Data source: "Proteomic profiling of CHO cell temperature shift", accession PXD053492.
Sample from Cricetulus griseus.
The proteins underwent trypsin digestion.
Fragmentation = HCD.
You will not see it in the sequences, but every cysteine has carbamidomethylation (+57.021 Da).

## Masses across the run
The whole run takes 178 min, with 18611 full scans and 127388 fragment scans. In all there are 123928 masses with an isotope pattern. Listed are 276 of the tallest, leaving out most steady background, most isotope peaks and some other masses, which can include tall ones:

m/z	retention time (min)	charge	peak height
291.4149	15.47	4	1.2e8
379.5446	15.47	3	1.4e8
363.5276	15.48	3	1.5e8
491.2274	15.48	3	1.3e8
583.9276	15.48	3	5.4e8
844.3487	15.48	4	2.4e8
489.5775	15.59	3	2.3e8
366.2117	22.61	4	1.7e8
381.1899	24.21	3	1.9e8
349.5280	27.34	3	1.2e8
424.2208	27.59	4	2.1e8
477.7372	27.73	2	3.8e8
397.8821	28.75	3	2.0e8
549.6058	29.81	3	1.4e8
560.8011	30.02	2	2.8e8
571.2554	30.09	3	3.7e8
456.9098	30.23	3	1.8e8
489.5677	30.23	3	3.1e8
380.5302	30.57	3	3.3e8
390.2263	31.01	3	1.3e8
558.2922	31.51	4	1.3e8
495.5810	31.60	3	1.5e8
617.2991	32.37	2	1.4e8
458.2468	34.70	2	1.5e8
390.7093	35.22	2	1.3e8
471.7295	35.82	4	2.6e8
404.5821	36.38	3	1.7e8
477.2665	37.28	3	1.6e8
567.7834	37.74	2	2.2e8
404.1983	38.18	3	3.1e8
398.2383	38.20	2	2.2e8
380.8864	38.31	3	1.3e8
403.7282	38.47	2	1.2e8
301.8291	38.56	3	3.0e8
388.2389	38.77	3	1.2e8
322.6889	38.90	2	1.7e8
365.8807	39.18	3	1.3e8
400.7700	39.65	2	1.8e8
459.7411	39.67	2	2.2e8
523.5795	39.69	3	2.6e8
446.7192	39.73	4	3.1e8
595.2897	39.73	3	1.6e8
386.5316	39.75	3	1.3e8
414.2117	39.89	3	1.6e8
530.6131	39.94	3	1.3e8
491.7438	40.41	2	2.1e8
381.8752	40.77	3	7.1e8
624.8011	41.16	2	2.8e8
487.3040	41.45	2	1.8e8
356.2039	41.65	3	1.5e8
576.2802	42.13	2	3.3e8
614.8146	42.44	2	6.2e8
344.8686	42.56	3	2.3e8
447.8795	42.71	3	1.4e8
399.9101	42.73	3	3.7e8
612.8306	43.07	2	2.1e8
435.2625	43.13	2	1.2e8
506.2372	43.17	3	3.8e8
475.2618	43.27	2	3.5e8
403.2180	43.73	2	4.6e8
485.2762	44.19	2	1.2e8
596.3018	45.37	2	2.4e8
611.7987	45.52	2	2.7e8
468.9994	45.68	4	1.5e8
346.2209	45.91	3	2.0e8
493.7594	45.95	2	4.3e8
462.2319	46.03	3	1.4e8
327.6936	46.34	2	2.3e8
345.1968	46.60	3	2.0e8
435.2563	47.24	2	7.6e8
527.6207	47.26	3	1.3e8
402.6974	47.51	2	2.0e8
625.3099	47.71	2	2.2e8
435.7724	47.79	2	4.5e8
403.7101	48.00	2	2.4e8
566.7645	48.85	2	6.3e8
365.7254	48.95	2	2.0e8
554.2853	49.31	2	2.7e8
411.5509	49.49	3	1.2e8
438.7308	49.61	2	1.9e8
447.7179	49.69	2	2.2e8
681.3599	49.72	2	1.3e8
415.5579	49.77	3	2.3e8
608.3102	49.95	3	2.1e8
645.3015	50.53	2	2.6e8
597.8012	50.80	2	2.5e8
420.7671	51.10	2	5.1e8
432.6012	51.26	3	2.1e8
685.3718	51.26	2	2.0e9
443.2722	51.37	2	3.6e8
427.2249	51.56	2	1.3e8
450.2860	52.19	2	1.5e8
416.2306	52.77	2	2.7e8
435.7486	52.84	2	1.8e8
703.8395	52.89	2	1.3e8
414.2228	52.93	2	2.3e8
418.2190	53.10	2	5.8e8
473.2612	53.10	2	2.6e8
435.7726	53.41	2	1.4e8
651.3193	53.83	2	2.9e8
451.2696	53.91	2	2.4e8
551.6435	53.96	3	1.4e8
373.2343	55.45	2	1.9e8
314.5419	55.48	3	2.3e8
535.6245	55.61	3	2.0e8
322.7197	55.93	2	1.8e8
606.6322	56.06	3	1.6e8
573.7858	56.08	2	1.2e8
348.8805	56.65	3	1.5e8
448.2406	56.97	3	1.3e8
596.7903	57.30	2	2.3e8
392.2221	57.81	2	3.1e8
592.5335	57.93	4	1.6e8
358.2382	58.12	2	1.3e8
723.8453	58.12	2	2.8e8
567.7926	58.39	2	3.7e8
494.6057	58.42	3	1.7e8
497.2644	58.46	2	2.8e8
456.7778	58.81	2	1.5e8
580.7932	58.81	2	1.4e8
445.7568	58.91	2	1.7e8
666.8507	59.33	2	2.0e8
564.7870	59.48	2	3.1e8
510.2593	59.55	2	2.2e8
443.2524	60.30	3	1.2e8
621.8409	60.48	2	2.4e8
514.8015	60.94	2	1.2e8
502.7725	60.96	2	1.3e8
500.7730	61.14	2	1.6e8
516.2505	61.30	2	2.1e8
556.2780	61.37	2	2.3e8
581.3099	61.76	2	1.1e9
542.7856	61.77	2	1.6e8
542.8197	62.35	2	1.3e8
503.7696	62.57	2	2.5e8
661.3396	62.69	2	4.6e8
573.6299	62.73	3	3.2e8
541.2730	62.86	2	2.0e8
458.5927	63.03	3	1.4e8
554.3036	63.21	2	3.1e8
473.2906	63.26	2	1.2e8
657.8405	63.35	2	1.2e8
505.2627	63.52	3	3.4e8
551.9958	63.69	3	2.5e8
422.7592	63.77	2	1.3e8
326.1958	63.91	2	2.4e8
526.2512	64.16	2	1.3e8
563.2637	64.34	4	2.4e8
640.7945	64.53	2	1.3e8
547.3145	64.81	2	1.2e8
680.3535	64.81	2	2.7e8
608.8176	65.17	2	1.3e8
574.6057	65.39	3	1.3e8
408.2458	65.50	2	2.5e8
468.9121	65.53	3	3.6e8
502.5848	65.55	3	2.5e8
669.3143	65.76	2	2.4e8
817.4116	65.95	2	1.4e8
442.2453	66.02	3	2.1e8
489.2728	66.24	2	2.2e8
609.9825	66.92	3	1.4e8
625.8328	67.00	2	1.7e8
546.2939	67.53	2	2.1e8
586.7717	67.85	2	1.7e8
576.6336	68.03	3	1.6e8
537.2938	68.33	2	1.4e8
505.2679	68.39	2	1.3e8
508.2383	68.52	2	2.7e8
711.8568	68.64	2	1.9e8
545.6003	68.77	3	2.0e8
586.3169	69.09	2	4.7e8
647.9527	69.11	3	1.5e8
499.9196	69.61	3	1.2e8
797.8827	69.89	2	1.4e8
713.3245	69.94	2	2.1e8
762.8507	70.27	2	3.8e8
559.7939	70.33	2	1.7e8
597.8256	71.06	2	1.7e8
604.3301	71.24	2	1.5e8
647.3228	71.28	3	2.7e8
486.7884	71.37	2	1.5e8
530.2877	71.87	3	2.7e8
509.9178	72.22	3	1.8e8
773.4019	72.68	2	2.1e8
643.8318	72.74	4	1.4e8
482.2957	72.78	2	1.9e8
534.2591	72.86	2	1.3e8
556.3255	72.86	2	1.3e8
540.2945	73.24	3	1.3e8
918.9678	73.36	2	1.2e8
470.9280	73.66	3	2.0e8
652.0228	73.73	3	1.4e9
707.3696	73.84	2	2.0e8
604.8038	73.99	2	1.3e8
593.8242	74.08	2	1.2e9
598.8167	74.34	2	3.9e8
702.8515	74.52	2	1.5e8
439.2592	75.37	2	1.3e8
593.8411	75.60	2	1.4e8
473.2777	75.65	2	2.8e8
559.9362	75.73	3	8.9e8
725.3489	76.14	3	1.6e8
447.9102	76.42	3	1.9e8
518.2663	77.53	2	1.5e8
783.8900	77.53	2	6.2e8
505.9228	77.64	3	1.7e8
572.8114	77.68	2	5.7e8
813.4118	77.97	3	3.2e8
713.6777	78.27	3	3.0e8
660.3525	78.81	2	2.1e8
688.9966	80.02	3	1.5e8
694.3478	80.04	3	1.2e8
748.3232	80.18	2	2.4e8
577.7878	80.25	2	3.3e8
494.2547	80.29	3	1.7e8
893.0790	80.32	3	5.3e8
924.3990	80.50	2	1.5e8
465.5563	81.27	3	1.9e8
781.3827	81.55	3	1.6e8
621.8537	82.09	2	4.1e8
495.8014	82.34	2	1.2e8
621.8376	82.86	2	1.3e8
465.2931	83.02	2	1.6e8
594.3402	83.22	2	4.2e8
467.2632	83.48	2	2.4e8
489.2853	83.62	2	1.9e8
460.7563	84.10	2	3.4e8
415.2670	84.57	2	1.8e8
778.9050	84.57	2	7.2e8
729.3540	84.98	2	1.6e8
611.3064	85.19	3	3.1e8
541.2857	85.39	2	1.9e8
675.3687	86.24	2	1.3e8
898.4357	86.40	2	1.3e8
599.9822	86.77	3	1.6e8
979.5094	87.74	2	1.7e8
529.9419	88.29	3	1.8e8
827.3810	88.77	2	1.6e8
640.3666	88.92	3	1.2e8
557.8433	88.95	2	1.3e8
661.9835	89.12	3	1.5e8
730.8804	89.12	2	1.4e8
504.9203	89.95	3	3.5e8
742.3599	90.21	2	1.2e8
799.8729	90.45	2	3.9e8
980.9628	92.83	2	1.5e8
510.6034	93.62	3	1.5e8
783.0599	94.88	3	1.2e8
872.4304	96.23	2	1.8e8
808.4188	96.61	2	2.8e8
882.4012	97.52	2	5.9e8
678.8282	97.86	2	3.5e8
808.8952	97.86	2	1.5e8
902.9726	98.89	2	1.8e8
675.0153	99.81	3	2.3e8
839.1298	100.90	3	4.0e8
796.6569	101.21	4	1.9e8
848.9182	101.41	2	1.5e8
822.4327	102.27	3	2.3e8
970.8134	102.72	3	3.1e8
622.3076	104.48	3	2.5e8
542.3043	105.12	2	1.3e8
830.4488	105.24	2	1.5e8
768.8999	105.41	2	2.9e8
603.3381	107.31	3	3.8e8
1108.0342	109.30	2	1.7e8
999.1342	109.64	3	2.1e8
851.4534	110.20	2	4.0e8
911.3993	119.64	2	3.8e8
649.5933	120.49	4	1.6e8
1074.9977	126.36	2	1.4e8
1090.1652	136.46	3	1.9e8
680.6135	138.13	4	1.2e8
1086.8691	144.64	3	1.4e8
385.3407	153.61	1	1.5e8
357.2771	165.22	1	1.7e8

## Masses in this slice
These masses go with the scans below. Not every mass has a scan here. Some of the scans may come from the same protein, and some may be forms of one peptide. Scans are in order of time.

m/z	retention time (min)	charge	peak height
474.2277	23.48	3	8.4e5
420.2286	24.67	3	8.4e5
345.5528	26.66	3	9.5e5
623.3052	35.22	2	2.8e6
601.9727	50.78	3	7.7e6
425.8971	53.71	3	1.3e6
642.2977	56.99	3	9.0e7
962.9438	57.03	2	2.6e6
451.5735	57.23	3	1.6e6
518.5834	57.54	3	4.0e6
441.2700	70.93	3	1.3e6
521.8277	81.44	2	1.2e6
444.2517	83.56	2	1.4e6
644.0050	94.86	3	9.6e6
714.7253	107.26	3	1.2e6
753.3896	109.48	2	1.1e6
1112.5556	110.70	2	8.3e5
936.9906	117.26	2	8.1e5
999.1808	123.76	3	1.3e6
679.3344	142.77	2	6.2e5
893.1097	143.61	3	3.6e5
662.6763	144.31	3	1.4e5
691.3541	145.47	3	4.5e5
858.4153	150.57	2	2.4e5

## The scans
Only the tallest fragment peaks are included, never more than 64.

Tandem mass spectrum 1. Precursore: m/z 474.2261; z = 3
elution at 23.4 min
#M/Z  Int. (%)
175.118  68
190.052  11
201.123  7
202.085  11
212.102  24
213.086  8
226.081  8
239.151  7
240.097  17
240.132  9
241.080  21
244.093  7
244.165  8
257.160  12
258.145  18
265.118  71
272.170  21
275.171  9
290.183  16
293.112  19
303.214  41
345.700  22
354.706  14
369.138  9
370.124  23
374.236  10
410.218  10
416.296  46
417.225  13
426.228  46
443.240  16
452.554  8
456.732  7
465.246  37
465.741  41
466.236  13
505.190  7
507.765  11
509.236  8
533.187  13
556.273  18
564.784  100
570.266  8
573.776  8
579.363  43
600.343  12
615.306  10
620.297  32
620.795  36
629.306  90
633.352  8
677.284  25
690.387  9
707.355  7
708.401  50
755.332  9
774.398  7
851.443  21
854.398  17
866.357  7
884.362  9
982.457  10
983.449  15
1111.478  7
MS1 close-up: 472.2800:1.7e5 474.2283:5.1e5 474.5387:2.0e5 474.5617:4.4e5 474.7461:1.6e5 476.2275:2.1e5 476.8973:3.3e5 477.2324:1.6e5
Peaks accounted for: y(2)-H2O (257.16) | y(2)-NH3 (258.15) | a(2) (265.12) | y(2) (275.17) | b(2) (293.11) | y(3) (374.24) | y(7)++ (443.24) | y(8)++ (507.77) | y(9)-NH3++ (556.27) | y(9)++ (564.78) | y(5) (600.34) | y(10)-H2O++ (620.30) | y(10)-NH3++ (620.80) | y(10)++ (629.31)
Interpretation: YENEERPEVQK
Posterior probability: 99%
Other possibilities: n/a

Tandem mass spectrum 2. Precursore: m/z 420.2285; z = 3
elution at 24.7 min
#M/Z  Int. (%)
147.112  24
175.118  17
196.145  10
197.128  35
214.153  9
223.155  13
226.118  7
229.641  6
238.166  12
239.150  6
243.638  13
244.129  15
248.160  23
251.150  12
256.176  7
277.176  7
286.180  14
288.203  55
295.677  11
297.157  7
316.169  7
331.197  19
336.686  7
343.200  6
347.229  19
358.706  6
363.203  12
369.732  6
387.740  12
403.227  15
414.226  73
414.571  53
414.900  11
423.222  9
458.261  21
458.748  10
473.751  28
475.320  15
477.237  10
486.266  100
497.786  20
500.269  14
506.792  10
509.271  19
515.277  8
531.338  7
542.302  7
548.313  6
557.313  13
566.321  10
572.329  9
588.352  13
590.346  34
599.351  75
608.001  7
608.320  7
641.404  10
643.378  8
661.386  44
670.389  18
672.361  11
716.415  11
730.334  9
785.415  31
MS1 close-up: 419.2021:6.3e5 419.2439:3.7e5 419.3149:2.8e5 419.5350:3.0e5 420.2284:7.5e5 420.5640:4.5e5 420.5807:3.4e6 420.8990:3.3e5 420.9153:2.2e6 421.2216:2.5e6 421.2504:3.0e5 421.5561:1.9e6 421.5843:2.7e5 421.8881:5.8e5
Peaks accounted for: y(1) (175.12) | a(2) (214.15) | y(2) (288.20) | y(8)+++ (316.17) | y(6)++ (358.71) | y(3) (403.23) | b(4) (414.23) | y(7)++ (423.22) | y(8)++ (473.75) | b(9)-H2O++ (477.24) | y(9)-H2O++ (500.27) | y(9)++ (509.27) | y(5) (588.35) | y(6) (716.42)
Interpretation: QLATEQGKDIR
Posterior probability: 99%
Other possibilities: n/a
Further peaks fit a co-eluting peptide: VRTELADKVTK, charge 3, m/z 420.58; its peaks: y(1) (147.11) | y(2) (248.16) | b(2) (256.18) | y(3) (347.23) | y(4) (475.32) | b(4) (486.27) | b(5) (599.35) | y(6) (661.39) | b(6) (670.39) | b(7) (785.42)

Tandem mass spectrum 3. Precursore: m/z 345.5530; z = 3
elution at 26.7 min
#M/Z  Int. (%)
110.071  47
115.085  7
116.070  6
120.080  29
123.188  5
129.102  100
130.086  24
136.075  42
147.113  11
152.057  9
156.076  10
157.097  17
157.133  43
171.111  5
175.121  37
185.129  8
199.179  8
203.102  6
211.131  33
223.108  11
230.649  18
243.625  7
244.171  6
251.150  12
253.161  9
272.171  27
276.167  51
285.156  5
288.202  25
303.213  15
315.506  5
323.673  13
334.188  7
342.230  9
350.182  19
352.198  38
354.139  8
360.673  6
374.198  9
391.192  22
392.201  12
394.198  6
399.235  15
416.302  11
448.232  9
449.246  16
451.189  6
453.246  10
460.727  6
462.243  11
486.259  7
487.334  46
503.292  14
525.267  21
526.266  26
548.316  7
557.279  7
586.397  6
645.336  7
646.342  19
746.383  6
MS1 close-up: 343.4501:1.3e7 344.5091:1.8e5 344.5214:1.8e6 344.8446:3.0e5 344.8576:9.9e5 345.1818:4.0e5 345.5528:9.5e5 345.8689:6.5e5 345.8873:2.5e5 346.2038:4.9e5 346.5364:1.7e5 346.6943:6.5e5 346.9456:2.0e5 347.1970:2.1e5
Peaks accounted for: H immonium (110.07) | y(1) (175.12) | y(4)++ (244.17) | b(2) (251.15) | y(2) (303.21) | b(3)-H2O (334.19) | y(6)++ (342.23) | b(3) (352.20) | y(3) (416.30) | b(4) (449.25) | y(4) (487.33) | b(5) (548.32) | y(5) (586.40)
Interpretation: HLTPVAIKR
Posterior probability: 99%
Other possibilities: n/a

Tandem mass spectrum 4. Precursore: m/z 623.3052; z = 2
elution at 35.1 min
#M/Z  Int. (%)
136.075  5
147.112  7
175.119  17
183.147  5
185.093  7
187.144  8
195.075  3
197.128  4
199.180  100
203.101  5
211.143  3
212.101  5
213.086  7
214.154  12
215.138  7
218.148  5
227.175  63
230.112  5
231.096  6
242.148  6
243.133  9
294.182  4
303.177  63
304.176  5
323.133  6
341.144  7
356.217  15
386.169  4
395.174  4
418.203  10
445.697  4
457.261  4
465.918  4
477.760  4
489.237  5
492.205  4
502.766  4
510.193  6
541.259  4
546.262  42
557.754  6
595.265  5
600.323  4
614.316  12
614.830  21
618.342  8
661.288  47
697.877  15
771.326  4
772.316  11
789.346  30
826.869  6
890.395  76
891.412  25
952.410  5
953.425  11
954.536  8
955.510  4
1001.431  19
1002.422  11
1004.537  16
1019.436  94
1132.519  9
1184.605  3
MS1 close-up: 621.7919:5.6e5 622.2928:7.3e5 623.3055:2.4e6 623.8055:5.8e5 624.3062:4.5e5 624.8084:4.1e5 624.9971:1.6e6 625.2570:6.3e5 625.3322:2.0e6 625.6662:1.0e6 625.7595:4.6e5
Peaks accounted for: y(1) (175.12) | a(2) (199.18) | int ET-CO (203.10) | int TQ-H2O (212.10) | int ET-H2O (213.09) | int LE-CO (215.14) | b(2) (227.18) | int TQ (230.11) | int ET (231.10) | int LE (243.13) | y(2) (303.18) | b(3) (356.22) | y(7)-H2O++ (386.17) | y(7)++ (395.17) | y(3) (418.20) | y(8)++ (445.70) | b(4) (457.26) | y(4) (489.24) | y(5) (546.26) | y(10)-H2O++ (557.75) | y(6) (661.29) | y(7)-NH3 (772.32) | y(7) (789.35) | y(8) (890.40) | y(9)-H2O (1001.43) | y(9) (1019.44) | y(10) (1132.52)
Interpretation: LLETQDGADQR
Posterior probability: 99%
Other possibilities: n/a

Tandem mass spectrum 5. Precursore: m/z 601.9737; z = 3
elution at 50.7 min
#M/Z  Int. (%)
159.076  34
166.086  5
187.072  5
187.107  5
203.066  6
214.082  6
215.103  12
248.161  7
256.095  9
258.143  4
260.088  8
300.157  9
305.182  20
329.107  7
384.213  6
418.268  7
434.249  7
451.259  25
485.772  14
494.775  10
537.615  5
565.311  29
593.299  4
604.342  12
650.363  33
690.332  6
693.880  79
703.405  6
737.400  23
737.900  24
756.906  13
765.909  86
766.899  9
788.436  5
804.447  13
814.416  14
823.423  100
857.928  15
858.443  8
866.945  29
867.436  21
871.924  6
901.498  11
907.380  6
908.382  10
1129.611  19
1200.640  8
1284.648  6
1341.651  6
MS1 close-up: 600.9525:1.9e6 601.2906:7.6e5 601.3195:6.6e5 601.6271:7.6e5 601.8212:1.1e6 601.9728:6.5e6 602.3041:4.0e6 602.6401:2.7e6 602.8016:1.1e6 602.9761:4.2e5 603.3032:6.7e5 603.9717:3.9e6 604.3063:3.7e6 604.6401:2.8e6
Peaks accounted for: b(2) (159.08) | int SV (187.11) | int SD (203.07) | y(2) (248.16) | b(3)-H2O (256.10) | int SVA (258.14) | int SDG (260.09) | y(3) (305.18) | y(4) (418.27) | y(10)++ (565.31) | y(12)++ (650.36) | y(13)++ (693.88) | y(14)++ (737.40) | y(14)++ iso1 (737.90) | y(15)-H2O++ (756.91) | y(15)++ (765.91) | y(16)-H2O++ (814.42) | y(16)++ (823.42) | y(17)-H2O++ (857.93) | y(17)++ (866.95) | y(10) (1129.61) | y(11) (1200.64)
Interpretation: ASDGSSVAPSREELLGTK
Posterior probability: 99%
Other possibilities: n/a

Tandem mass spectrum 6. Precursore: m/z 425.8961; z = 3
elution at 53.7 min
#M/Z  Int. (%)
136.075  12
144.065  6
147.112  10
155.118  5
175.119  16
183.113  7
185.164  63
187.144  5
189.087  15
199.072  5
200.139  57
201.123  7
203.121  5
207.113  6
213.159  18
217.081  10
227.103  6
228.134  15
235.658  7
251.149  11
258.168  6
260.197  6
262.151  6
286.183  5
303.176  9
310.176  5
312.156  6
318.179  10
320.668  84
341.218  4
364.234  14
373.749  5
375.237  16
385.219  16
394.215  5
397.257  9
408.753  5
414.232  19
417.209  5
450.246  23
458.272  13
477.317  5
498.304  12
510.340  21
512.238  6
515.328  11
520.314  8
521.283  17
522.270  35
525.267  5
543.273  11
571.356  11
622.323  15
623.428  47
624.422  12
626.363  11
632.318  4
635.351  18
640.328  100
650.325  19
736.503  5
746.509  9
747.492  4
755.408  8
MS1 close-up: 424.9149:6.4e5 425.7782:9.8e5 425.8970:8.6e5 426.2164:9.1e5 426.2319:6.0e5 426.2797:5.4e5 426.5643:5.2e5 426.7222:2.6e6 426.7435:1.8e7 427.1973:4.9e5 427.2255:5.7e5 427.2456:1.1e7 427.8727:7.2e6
Peaks accounted for: y(1) (175.12) | y(2) (303.18) | b(3) (385.22) | y(3) (450.25) | b(4) (498.30) | y(4) (521.28) | b(5) (626.36) | y(5)-H2O (632.32) | y(5) (650.33) | b(6) (755.41)
Interpretation: LRDLQEAFQR
Posterior probability: 90%
Other possibilities: n/a

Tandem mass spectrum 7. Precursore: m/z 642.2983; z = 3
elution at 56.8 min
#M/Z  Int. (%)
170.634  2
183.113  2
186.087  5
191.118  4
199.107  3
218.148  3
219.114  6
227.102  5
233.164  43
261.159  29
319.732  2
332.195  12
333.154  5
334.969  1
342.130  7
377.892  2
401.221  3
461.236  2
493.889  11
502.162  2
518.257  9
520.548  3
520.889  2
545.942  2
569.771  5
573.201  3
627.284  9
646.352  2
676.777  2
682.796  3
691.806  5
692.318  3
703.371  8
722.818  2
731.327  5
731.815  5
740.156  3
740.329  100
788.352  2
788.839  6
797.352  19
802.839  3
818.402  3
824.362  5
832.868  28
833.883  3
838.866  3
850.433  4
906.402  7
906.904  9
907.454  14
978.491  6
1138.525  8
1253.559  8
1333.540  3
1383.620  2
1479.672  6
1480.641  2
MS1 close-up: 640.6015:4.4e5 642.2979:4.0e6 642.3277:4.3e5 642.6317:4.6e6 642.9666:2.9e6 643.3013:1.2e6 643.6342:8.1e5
Peaks accounted for: int AN (186.09) | int FA-CO (191.12) | int PE-CO (199.11) | y(2) (218.15) | int FA (219.11) | int PE (227.10) | a(2) (233.16) | b(2) (261.16) | b(3) (332.20) | int FAN (333.15) | int PED (342.13) | y(4) (461.24) | int PEDC (502.16) | y(5) (518.26) | y(11)++ (569.77) | y(12)++ (627.28) | y(6) (646.35) | y(13)-H2O++ (682.80) | y(13)++ (691.81) | y(7) (703.37) | y(14)-H2O++ (731.33) | y(14)-NH3++ (731.82) | y(14)++ (740.33) | b(15)-H2O++ (788.35) | b(15)-NH3++ (788.84) | b(15)++ (797.35) | y(16)-NH3++ (824.36) | y(16)++ (832.87) | y(8) (850.43) | y(17)++ (906.40) | y(17)++ iso1 (906.90) | y(9) (907.45) | y(10) (978.49) | y(11) (1138.53) | y(12) (1253.56) | y(14) (1479.67)
Interpretation: IFANPEDCAGFGKGENAK
Posterior probability: 99%
Other possibilities: n/a

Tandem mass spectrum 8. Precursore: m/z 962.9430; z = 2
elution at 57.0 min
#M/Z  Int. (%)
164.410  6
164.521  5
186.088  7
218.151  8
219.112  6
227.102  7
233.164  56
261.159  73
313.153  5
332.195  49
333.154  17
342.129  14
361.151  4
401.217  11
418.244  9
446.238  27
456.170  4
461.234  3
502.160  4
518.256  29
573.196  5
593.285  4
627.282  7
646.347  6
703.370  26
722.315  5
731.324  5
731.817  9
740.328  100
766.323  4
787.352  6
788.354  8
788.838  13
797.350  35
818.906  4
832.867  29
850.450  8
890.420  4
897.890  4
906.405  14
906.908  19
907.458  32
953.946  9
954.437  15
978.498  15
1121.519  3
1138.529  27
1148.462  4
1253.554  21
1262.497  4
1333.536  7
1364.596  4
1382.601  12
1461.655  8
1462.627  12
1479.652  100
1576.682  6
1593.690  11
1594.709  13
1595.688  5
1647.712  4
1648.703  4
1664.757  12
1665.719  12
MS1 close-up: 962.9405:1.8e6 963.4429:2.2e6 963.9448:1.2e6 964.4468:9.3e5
The same neutral mass as scan 7, at another charge and at about the same time. The peaks in common include that scan's y(10), y(11), y(12), y(12)++, y(14), y(14)++, y(16)++ and y(17)++.
Peaks accounted for: int AN (186.09) | y(2) (218.15) | int FA (219.11) | int PE (227.10) | a(2) (233.16) | b(2) (261.16) | b(3) (332.20) | int FAN (333.15) | int PED (342.13) | a(4) (418.24) | b(4) (446.24) | int NPED (456.17) | y(4) (461.23) | int PEDC (502.16) | y(5) (518.26) | int PEDCA (573.20) | y(12)++ (627.28) | y(6) (646.35) | y(7) (703.37) | y(14)-H2O++ (731.32) | y(14)-NH3++ (731.82) | y(14)++ (740.33) | b(7) (787.35) | b(15)-H2O++ (788.35) | b(15)-NH3++ (788.84) | b(15)++ (797.35) | y(16)++ (832.87) | y(8) (850.45) | y(17)-NH3++ (897.89) | y(17)++ (906.41) | y(17)++ iso1 (906.91) | y(9) (907.46) | precursor-H2O++ (953.95) | precursor-NH3++ (954.44) | y(10) (978.50) | y(11) (1138.53) | y(12) (1253.55) | b(12)-NH3 (1262.50) | y(13)-H2O (1364.60) | y(13) (1382.60) | y(14)-H2O (1461.66) | y(14)-NH3 (1462.63) | y(14) (1479.65) | b(15)-NH3 (1576.68) | b(15) (1593.69) | y(16)-NH3 (1647.71) | y(16)-NH3 iso1 (1648.70)
Interpretation: IFANPEDCAGFGKGENAK
Posterior probability: 99%
Other possibilities: n/a

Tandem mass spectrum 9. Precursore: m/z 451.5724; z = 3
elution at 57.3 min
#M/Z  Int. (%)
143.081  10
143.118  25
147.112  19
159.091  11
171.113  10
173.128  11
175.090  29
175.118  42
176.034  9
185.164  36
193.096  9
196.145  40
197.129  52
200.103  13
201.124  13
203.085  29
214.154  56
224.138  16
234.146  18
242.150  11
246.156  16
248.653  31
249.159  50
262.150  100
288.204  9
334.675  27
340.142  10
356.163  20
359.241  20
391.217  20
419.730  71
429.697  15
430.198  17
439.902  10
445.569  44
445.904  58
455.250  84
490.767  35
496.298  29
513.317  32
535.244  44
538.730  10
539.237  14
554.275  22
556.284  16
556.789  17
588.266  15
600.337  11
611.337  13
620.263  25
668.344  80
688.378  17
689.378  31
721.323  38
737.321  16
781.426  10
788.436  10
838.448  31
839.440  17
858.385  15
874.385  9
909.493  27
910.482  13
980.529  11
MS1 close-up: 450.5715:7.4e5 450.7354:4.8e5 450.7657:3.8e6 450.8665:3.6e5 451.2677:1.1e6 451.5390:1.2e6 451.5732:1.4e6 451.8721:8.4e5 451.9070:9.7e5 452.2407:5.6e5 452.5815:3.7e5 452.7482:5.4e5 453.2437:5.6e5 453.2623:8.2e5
Peaks accounted for: int AA (143.08) | int GL-CO (143.12) | int GL (171.11) | int MA-CO (175.09) | y(1) (175.12) | int AAG (200.10) | int MA (203.09) | a(2) (214.15) | b(2)-H2O (224.14) | b(2) (242.15) | y(2) (246.16) | y(4)++ (248.65) | y(6)++ (334.68) | b(3)-NH3 (356.16) | y(3) (359.24) | y(7)++ (391.22) | y(8)++ (419.73) | precursor-H2O+++ (445.57) | precursor-NH3+++ (445.90) | y(9)++ (455.25) | y(10)++ (490.77) | y(4) (496.30) | b(11)++ (554.28) | y(11)++ (556.28) | y(11)++ iso1 (556.79) | y(5) (611.34) | y(6) (668.34) | y(7) (781.43) | y(8) (838.45) | y(9) (909.49) | y(10) (980.53)
Interpretation: QIMAAGLGDHLAR
Posterior probability: 99%
Other possibilities: n/a

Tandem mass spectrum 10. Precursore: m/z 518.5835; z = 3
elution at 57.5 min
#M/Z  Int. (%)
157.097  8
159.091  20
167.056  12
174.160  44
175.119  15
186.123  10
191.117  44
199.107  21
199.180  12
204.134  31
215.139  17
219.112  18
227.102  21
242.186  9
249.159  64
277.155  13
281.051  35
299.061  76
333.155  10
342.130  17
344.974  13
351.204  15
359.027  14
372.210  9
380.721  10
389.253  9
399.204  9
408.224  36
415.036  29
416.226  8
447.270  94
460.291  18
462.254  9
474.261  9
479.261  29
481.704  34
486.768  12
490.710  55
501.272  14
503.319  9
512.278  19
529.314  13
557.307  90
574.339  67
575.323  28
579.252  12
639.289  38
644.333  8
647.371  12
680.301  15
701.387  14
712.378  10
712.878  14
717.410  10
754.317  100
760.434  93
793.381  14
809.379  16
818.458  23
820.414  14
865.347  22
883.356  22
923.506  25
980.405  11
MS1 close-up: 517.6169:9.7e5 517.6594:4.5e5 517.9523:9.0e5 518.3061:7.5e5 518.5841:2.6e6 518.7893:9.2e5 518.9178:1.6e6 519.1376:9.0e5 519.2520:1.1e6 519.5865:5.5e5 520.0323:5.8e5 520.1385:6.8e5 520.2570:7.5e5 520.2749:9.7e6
Peaks accounted for: b(3)-H2O++ (186.12) | y(2) (204.13) | b(2) (242.19) | int FAN (333.16) | int PED (342.13) | y(3) (351.20) | b(3) (389.25) | y(4) (408.22) | b(4) (460.29) | y(5) (479.26) | y(9)-H2O++ (481.70) | y(9)++ (490.71) | b(5)-NH3 (557.31) | b(5) (574.34) | y(6) (639.29) | y(7) (754.32) | y(8)-H2O (865.35) | y(8) (883.36) | y(9) (980.41)
Interpretation: KIFANPEDCAGFGK
Posterior probability: 99%
Other possibilities: n/a

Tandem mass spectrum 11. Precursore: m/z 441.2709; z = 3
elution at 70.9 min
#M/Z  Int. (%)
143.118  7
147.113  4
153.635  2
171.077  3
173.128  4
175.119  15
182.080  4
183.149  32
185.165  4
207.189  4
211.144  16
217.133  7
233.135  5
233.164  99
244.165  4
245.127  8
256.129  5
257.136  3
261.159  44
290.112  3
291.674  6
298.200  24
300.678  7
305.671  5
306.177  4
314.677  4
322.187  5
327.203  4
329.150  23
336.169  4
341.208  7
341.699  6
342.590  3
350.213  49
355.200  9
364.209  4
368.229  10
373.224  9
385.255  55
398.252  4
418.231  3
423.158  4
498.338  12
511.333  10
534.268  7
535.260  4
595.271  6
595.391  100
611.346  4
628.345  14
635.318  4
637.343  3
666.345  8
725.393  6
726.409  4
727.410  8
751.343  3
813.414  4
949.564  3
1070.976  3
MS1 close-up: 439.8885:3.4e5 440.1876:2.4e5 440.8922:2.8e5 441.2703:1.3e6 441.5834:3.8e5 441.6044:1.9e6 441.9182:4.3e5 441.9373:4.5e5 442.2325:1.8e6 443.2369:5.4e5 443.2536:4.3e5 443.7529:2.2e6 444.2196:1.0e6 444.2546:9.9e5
Peaks accounted for: y(1) (175.12) | a(2) (217.13) | b(2) (245.13) | int PSA (256.13) | y(5)++ (298.20) | b(6)-H2O++ (305.67) | b(6)++ (314.68) | b(7)-H2O++ (355.20) | b(7)++ (364.21) | y(3)-NH3 (368.23) | b(3) (373.22) | y(3) (385.26) | y(4) (498.34) | y(5) (595.39) | b(6) (628.35) | b(7) (727.41)
Interpretation: PFKPSAVPLPIR
Posterior probability: 99%
Other possibilities: n/a

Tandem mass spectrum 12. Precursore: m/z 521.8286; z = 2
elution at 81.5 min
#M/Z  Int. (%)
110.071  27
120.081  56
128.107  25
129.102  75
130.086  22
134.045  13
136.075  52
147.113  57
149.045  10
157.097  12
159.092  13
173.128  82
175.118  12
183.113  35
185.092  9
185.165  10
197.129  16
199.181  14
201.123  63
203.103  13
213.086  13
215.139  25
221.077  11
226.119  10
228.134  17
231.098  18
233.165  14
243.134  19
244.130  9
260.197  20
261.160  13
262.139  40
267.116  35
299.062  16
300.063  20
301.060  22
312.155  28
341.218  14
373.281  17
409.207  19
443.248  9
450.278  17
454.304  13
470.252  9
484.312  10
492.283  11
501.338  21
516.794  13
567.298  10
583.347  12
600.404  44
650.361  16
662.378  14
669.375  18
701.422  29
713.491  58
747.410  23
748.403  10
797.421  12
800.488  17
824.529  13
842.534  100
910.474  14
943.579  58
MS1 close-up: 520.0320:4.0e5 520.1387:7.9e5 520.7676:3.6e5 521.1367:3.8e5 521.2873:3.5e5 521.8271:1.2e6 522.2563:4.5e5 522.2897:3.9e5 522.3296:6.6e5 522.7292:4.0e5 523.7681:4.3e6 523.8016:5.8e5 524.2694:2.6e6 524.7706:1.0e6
Peaks accounted for: y(1)-H2O (129.10) | y(1)-NH3 (130.09) | y(1) (147.11) | a(2) (173.13) | b(2)-H2O (183.11) | b(2) (201.12) | int TE-CO (203.10) | int TE-H2O (213.09) | int EL-CO (215.14) | int VQ (228.13) | int TE (231.10) | int EL (243.13) | y(2) (260.20) | b(3)-H2O (312.16) | int LVQ (341.22) | y(3) (373.28) | b(4) (443.25) | int LVQI (454.30) | y(4)-NH3 (484.31) | y(4) (501.34) | y(5) (600.40) | y(6) (713.49) | y(7)-H2O (824.53) | y(7) (842.53) | y(8) (943.58)
Interpretation: VTELVQILK
Posterior probability: 99%
Other possibilities: n/a

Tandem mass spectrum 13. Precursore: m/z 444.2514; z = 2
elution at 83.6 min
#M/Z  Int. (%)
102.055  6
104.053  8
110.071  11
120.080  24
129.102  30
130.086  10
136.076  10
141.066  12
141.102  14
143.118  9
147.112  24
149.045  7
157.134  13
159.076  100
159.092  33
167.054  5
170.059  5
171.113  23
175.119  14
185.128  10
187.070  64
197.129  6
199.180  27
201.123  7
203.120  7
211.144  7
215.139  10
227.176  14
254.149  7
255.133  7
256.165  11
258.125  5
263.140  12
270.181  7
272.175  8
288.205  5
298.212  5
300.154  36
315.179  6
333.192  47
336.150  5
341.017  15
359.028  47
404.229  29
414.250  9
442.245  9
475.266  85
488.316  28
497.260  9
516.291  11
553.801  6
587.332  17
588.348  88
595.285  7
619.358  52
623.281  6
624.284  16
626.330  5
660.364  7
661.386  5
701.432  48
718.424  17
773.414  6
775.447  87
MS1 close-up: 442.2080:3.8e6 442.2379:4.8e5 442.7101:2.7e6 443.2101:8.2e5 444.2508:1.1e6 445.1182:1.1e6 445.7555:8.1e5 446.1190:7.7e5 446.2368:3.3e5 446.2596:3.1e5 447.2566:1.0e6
Peaks accounted for: y(1)-H2O (129.10) | y(1)-NH3 (130.09) | y(1) (147.11) | int AL-CO (157.13) | a(2) (159.08) | W immonium (159.09) | int AL (185.13) | b(2) (187.07) | int LL-CO (199.18) | int LL (227.18) | int LAA (256.17) | int AW (258.13) | int ALL (298.21) | b(3) (300.15) | y(2)-H2O (315.18) | y(2) (333.19) | y(3) (404.23) | int LAAW (442.25) | y(4) (475.27) | y(5) (588.35) | y(6) (701.43)
Interpretation: DALLAAWK
Posterior probability: 99%
Other possibilities: n/a
Further peaks fit a co-eluting peptide: IGVMSLIR, charge 2, m/z 444.77; its peaks: b(2) (171.11) | y(1) (175.12) | b(3) (270.18) | y(2) (288.21) | y(4) (488.32) | y(5) (619.36) | y(6) (718.42) | y(7) (775.45)

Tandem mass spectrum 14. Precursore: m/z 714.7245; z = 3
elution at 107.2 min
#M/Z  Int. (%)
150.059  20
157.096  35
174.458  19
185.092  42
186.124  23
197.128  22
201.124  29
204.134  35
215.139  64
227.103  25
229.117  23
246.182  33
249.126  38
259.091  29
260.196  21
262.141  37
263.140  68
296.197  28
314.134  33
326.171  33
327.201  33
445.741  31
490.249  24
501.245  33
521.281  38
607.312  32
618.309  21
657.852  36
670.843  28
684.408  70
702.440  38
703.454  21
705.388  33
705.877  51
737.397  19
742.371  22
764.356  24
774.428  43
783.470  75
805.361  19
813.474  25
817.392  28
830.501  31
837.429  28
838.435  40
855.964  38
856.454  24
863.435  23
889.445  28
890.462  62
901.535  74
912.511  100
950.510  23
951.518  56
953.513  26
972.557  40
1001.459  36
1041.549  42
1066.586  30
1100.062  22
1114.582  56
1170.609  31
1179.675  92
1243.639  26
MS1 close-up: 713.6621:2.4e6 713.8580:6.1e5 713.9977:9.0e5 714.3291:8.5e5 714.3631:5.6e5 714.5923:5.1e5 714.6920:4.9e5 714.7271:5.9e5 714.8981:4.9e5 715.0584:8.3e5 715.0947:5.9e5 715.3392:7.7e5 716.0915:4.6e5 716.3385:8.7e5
Peaks accounted for: y(2) (260.20) | b(9)++ (521.28) | y(11)-NH3++ (607.31) | b(6) (684.41) | y(6) (702.44) | b(7) (783.47) | y(7)-NH3 (813.47) | y(7) (830.50) | y(8) (901.54) | b(8) (912.51) | y(9) (972.56) | b(9) (1041.55) | b(10) (1170.61)
Interpretation: LRETLAVEEEAAQSLLELK
Posterior probability: 99%
Other possibilities: n/a

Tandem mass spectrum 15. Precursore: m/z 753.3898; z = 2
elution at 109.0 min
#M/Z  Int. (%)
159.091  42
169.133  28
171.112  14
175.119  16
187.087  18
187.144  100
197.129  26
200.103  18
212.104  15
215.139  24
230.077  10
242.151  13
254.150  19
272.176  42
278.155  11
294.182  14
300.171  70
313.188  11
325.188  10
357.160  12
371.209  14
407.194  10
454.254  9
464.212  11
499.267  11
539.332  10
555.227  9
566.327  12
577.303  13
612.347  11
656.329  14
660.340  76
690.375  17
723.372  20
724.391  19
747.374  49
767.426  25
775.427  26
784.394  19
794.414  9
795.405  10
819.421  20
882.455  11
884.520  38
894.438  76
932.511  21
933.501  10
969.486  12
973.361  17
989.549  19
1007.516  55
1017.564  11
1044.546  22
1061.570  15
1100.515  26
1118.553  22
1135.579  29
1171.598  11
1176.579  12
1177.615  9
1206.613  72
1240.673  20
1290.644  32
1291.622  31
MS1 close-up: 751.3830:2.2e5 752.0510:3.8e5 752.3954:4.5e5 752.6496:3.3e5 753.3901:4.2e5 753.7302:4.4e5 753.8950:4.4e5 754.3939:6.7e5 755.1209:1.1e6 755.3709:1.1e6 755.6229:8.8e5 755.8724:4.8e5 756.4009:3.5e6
Peaks accounted for: W immonium (159.09) | int PGV (254.15) | a(2) (272.18) | y(2) (278.16) | b(2) (300.17) | int AQL (313.19) | b(3) (371.21) | y(3) (407.19) | b(4) (499.27) | b(5) (612.35) | y(6) (660.34) | y(7) (747.37) | y(8) (894.44) | y(9) (1007.52) | y(10)-NH3 (1118.55) | y(10) (1135.58) | y(11) (1206.61)
Interpretation: LWAQLFSPGVEMK
Posterior probability: 99%
Other possibilities: n/a

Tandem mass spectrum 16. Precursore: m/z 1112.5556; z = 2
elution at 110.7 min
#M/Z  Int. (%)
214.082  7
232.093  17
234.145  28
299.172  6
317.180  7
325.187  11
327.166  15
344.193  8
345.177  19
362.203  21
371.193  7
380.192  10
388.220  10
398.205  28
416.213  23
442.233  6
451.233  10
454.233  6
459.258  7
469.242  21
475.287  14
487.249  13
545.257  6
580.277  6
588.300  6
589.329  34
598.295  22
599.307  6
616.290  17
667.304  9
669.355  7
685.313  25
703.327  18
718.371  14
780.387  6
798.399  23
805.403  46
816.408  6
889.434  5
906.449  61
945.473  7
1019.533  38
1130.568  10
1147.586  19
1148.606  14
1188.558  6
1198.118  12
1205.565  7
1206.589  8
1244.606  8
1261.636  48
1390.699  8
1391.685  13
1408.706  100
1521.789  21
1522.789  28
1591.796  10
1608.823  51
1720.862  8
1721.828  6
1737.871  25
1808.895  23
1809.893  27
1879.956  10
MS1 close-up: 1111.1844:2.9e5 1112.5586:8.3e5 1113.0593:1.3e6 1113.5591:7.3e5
Peaks accounted for: b(3)-H2O (214.08) | b(3) (232.09) | y(2) (234.15) | a(4) (317.18) | b(4)-H2O (327.17) | y(3)-H2O (344.19) | b(4) (345.18) | y(3) (362.20) | a(5) (388.22) | b(5)-H2O (398.21) | b(5) (416.21) | a(6) (459.26) | b(6)-H2O (469.24) | y(4) (475.29) | b(6) (487.25) | a(7) (588.30) | y(5) (589.33) | b(7) (616.29) | b(8)-H2O (685.31) | b(8) (703.33) | y(6) (718.37) | b(9)-H2O (798.40) | y(7) (805.40) | b(9) (816.41) | y(8)-NH3 (889.43) | y(8) (906.45) | b(10)-H2O (945.47) | y(9) (1019.53) | y(10)-NH3 (1130.57) | y(10) (1147.59) | b(12)-NH3 (1188.56) | y(11)-NH3 (1244.61) | y(11) (1261.64) | y(12)-H2O (1390.70) | y(12)-NH3 (1391.69) | y(12) (1408.71) | y(13) (1521.79) | y(13) iso1 (1522.79) | y(14)-NH3 (1591.80) | y(14) (1608.82) | y(15) (1737.87) | y(16) (1808.90) | y(16) iso1 (1809.89)
Interpretation: SGSLAAESIFNQLTSENLQSK
Posterior probability: 99%
Other possibilities: n/a

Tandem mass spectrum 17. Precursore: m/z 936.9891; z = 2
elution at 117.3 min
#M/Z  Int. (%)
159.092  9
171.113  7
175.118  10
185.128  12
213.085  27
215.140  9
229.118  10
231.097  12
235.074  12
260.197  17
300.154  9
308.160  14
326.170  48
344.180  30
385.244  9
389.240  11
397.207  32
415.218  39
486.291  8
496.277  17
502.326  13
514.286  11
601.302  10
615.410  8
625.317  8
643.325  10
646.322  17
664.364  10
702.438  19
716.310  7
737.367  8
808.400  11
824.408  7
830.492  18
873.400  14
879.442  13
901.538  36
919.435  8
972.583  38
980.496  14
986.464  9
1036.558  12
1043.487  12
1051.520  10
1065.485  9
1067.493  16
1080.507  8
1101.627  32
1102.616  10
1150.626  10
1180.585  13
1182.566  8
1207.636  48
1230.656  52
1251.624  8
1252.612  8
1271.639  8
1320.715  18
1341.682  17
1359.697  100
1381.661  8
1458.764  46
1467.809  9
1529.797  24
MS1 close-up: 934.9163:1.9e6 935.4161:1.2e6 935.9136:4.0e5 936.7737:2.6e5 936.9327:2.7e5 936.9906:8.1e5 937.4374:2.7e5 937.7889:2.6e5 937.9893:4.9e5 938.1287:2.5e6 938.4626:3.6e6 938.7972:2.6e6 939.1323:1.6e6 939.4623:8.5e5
Compared with scan 14, this peptide measures about 269.19 Da lighter. Shared peaks include scan 14's y(2), y(6), y(7) and y(8). Moved by the same mass: that scan's b(6) to 415.22 (b(4) here), b(7) to 514.29 (b(5) here), b(8) to 643.33 (b(6) here).
Peaks accounted for: int AV (171.11) | int LA (185.13) | b(2)-H2O (213.09) | int TL (215.14) | int VE (229.12) | b(2) (231.10) | y(2) (260.20) | int AVE (300.15) | b(3)-H2O (326.17) | b(3) (344.18) | int TLAV (385.24) | y(3) (389.24) | b(4)-H2O (397.21) | b(4) (415.22) | a(5) (486.29) | b(5)-H2O (496.28) | y(4) (502.33) | b(5) (514.29) | y(5) (615.41) | b(6)-H2O (625.32) | b(6) (643.33) | y(6) (702.44) | y(7) (830.49) | y(8) (901.54) | y(9) (972.58) | b(10) (1043.49) | y(10) (1101.63) | y(11) (1230.66) | y(12)-H2O (1341.68) | y(12) (1359.70) | y(13) (1458.76) | y(14) (1529.80)
Interpretation: ETLAVEEEAAQSLLELK
Posterior probability: 99%
Other possibilities: n/a

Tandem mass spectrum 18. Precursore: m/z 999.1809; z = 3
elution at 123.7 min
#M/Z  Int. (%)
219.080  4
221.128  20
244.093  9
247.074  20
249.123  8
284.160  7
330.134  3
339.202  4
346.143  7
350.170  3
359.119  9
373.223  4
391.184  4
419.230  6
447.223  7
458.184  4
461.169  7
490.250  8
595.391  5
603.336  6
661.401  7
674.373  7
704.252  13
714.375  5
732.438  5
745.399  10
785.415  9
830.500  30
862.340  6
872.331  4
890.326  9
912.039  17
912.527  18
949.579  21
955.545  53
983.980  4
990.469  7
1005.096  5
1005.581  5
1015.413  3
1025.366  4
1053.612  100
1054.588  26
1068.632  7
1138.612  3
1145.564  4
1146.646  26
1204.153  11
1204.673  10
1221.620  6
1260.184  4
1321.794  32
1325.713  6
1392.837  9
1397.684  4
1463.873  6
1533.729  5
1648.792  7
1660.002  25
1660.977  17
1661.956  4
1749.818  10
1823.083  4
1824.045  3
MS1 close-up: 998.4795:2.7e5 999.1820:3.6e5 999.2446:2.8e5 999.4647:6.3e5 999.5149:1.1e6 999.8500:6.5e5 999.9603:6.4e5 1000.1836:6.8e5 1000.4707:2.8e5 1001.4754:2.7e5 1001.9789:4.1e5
Peaks accounted for: a(2) (219.08) | int DQ (244.09) | b(2) (247.07) | int PSV (284.16) | int PVAA (339.20) | b(3) (346.14) | int SVY (350.17) | int DQD (359.12) | int PFK (373.22) | int PSVY (447.22) | b(4) (461.17) | y(5) (595.39) | y(12)++ (661.40) | b(6) (704.25) | y(14)++ (732.44) | y(16)++ (830.50) | a(7) (862.34) | b(7)-H2O (872.33) | b(7) (890.33) | y(17)++ (912.04) | y(9) (949.58) | y(19)++ (1005.10) | y(20)++ (1053.61) | y(21)++ (1146.65) | y(22)++ (1204.15) | y(12) (1321.79) | y(24)++ (1325.71) | y(13) (1392.84) | y(14) (1463.87) | y(16) (1660.00) | y(17) (1823.08)
Interpretation: MDVDQDWPSVYPVAAPFKPSAVPLPIR
Posterior probability: 99%
Other possibilities: n/a

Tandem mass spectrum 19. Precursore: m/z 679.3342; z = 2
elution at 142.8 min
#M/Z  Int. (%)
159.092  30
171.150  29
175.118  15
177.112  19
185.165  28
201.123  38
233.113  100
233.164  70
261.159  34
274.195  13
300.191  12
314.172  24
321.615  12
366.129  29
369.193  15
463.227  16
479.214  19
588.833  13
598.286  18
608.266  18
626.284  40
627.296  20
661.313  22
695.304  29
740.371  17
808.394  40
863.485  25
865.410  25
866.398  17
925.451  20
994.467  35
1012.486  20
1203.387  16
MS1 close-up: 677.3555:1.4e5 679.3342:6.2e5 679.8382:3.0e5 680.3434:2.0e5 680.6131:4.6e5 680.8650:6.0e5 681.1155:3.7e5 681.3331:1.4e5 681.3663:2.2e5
Peaks accounted for: W immonium (159.09) | int IS (201.12) | y(2) (233.11) | a(2) (233.16) | b(2) (261.16) | int SLV (300.19) | int SDY (366.13) | b(4) (463.23) | int ISDY (479.21) | a(5) (598.29) | b(5)-H2O (608.27) | b(5) (626.28) | b(7) (925.45) | b(8)-H2O (994.47) | b(8) (1012.49)
Interpretation: FISDYLWSLVD
Posterior probability: 99%
Other possibilities: n/a

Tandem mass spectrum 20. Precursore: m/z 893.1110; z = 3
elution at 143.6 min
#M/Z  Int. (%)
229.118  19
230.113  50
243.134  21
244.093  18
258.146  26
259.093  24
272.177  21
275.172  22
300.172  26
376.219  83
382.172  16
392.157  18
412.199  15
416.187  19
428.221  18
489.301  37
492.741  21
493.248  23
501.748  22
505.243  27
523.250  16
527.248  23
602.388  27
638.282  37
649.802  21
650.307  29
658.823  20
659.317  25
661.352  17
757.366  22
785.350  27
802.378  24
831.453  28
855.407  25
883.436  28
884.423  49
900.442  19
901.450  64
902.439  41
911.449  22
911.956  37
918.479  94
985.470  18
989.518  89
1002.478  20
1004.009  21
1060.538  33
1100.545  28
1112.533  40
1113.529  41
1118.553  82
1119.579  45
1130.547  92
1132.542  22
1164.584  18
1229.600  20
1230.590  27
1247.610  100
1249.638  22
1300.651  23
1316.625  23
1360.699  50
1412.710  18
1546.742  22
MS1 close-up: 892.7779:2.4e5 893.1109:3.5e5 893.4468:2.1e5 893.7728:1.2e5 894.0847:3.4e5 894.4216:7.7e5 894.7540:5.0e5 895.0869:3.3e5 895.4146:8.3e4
Peaks accounted for: int LD (229.12) | int TQ (230.11) | int LE (243.13) | y(2)-NH3 (258.15) | int EE (259.09) | int WL-CO (272.18) | y(2) (275.17) | int WL (300.17) | y(3) (376.22) | y(4) (489.30) | b(5)-NH3 (523.25) | int PNSLD (527.25) | y(5) (602.39) | b(6)-NH3 (638.28) | b(7)-NH3 (785.35) | b(7) (802.38) | y(7) (831.45) | b(8)-H2O (883.44) | b(8)-NH3 (884.42) | b(8) (901.45) | y(8) (918.48) | b(9)-NH3 (985.47) | y(9) (989.52) | b(9) (1002.48) | y(10)-H2O (1100.55) | b(10)-H2O (1112.53) | b(10)-NH3 (1113.53) | y(10) (1118.55) | b(10) (1130.55) | y(11)-H2O (1229.60) | y(11)-NH3 (1230.59) | y(11) (1247.61) | b(11) (1316.63) | y(12) (1360.70) | b(12)-NH3 (1412.71)
Interpretation: QPNSLDFVTQWLEEASNDLLTQK selected as M+1
Posterior probability: 99%
Other possibilities: n/a

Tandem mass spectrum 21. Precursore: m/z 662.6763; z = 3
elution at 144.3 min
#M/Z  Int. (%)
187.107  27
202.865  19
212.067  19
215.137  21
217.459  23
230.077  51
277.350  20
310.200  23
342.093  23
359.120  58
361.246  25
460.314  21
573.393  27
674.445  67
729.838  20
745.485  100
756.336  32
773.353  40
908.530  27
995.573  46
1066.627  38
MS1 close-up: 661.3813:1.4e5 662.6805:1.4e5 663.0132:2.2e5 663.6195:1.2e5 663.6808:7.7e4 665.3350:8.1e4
Peaks accounted for: b(2)-H2O (212.07) | b(2) (230.08) | b(3)-NH3 (342.09) | b(3) (359.12) | y(3) (361.25) | y(4) (460.31) | y(5) (573.39) | y(6) (674.45) | y(7) (745.49) | b(7)-NH3 (756.34) | b(7) (773.35) | y(8) (908.53) | y(9) (995.57) | y(10) (1066.63)
Interpretation: DNEVLMAFASYATIVLTK
Posterior probability: 99%
Other possibilities: n/a

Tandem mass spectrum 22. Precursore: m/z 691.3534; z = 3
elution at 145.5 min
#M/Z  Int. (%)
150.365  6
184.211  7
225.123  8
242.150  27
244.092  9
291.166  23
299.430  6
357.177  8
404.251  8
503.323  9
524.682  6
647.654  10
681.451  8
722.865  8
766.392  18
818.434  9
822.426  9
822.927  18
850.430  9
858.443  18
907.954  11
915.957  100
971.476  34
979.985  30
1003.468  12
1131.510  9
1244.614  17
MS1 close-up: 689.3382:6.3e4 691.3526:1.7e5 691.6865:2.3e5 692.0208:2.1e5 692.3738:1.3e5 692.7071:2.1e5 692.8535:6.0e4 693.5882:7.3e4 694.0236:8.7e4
Peaks accounted for: b(2)-NH3 (225.12) | b(2) (242.15) | int QD (244.09) | y(3) (291.17) | b(3) (357.18) | y(4) (404.25) | y(5) (503.32) | y(13)++ (722.87) | y(14)++ (766.39) | y(15)++ (822.93) | y(16)++ (858.44) | y(17)++ (915.96) | y(18)-NH3++ (971.48) | y(18)++ (979.99) | y(9) (1003.47) | y(11) (1244.61)
Interpretation: IQDALSTVLQYAEDVLSGK + a sodium ion in place of a proton (+21.982 Da) (site open)
Posterior probability: 90%
Other possibilities: n/a

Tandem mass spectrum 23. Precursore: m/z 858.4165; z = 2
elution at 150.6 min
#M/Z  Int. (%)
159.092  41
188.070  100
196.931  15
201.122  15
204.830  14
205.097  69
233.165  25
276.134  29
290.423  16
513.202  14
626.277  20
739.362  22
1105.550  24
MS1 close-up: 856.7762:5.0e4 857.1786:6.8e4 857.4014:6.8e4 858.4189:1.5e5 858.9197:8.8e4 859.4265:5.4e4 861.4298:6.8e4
Peaks accounted for: W immonium (159.09) | int IS (201.12) | y(1) (205.10) | a(2) (233.17) | y(2) (276.13) | b(5) (626.28) | b(6) (739.36)
Interpretation: FISDYLWSLVDTAW
Posterior probability: 90%
Other possibilities: n/a

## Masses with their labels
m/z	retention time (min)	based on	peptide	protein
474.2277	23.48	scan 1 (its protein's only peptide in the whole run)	YENEERPEVQK	Zdhhc15 (rests on one peptide)
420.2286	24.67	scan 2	QLATEQGKDIR	Etfdh
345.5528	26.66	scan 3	HLTPVAIKR	Mitochondrial ribosomal protein S35 (A0A8C2MKH3)
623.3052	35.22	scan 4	LLETQDGADQR	Spc24
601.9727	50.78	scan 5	ASDGSSVAPSREELLGTK	Mitochondrial ribosomal protein S35 (A0A8C2MKH3)
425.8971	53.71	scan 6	LRDLQEAFQR	Chmp7
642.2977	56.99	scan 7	IFANPEDCAGFGKGENAK	Microsomal glutathione S-transferase 1 (A0A061HWY0)
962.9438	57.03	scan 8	IFANPEDCAGFGKGENAK	Microsomal glutathione S-transferase 1 (A0A061HWY0)
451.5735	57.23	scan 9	QIMAAGLGDHLAR	Dhx37
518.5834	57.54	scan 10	KIFANPEDCAGFGK	Microsomal glutathione S-transferase 1 (A0A061HWY0)
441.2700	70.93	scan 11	PFKPSAVPLPIR	Mitochondrial ribosomal protein S35 (A0A8C2MKH3)
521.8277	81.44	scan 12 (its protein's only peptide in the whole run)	VTELVQILK	Ddx28 (rests on one peptide)
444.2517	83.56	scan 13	DALLAAWK	Dhx37
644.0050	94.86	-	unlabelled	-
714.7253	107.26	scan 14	LRETLAVEEEAAQSLLELK	Spc24
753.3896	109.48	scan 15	LWAQLFSPGVEMK	RIKEN cDNA 2510039O18 gene (A0A8C2MN60)
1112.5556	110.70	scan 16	SGSLAAESIFNQLTSENLQSK	Etfdh
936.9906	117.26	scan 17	ETLAVEEEAAQSLLELK	Spc24
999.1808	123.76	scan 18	MDVDQDWPSVYPVAAPFKPSAVPLPIR	Mitochondrial ribosomal protein S35 (A0A8C2MKH3)
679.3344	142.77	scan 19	FISDYLWSLVD	Spc24
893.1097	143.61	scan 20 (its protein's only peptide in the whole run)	QPNSLDFVTQWLEEASNDLLTQK selected as M+1	T-complex protein 11-like protein 1 (G3GYX3) (rests on one peptide)
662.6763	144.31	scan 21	DNEVLMAFASYATIVLTK	Microsomal glutathione S-transferase 1 (A0A061HWY0)
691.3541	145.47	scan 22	IQDALSTVLQYAEDVLSGK with a sodium ion in place of a proton (+21.982 Da); the site is not settled	Eif3f
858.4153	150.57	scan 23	FISDYLWSLVDTAW	Spc24

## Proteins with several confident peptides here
- Scans 2 and 16: 2 peptides of Electron transfer flavoprotein-ubiquinone oxidoreductase (Etfdh, A0A8C2N3Y3). These scans cover residues 89-99 and 406-426 of its 617 residues.
- Scans 3, 5, 11 and 18: 4 peptides of Mitochondrial ribosomal protein S35 (A0A8C2MKH3). These scans cover residues 57-83, 110-118 and 268-285 of its 321 residues.
- Scans 4, 14, 17, 19 and 23: 5 peptides of Kinetochore protein Spc24 (Spc24, A0A9J7JNN2). These scans cover residues 45-74 and 188-201 of its 201 residues.
- Scans 7, 8, 10 and 21: 3 peptides of Microsomal glutathione S-transferase 1 (H671_8g19410, A0A061HWY0). These scans cover residues 100-117 and 133-151 of its 246 residues.
- Scans 9 and 13: 2 peptides of Activating signal cointegrator 1 complex subunit 3 (Dhx37, A0A8C2MBM7). These scans cover residues 922-934 and 1113-1120 of its 1152 residues.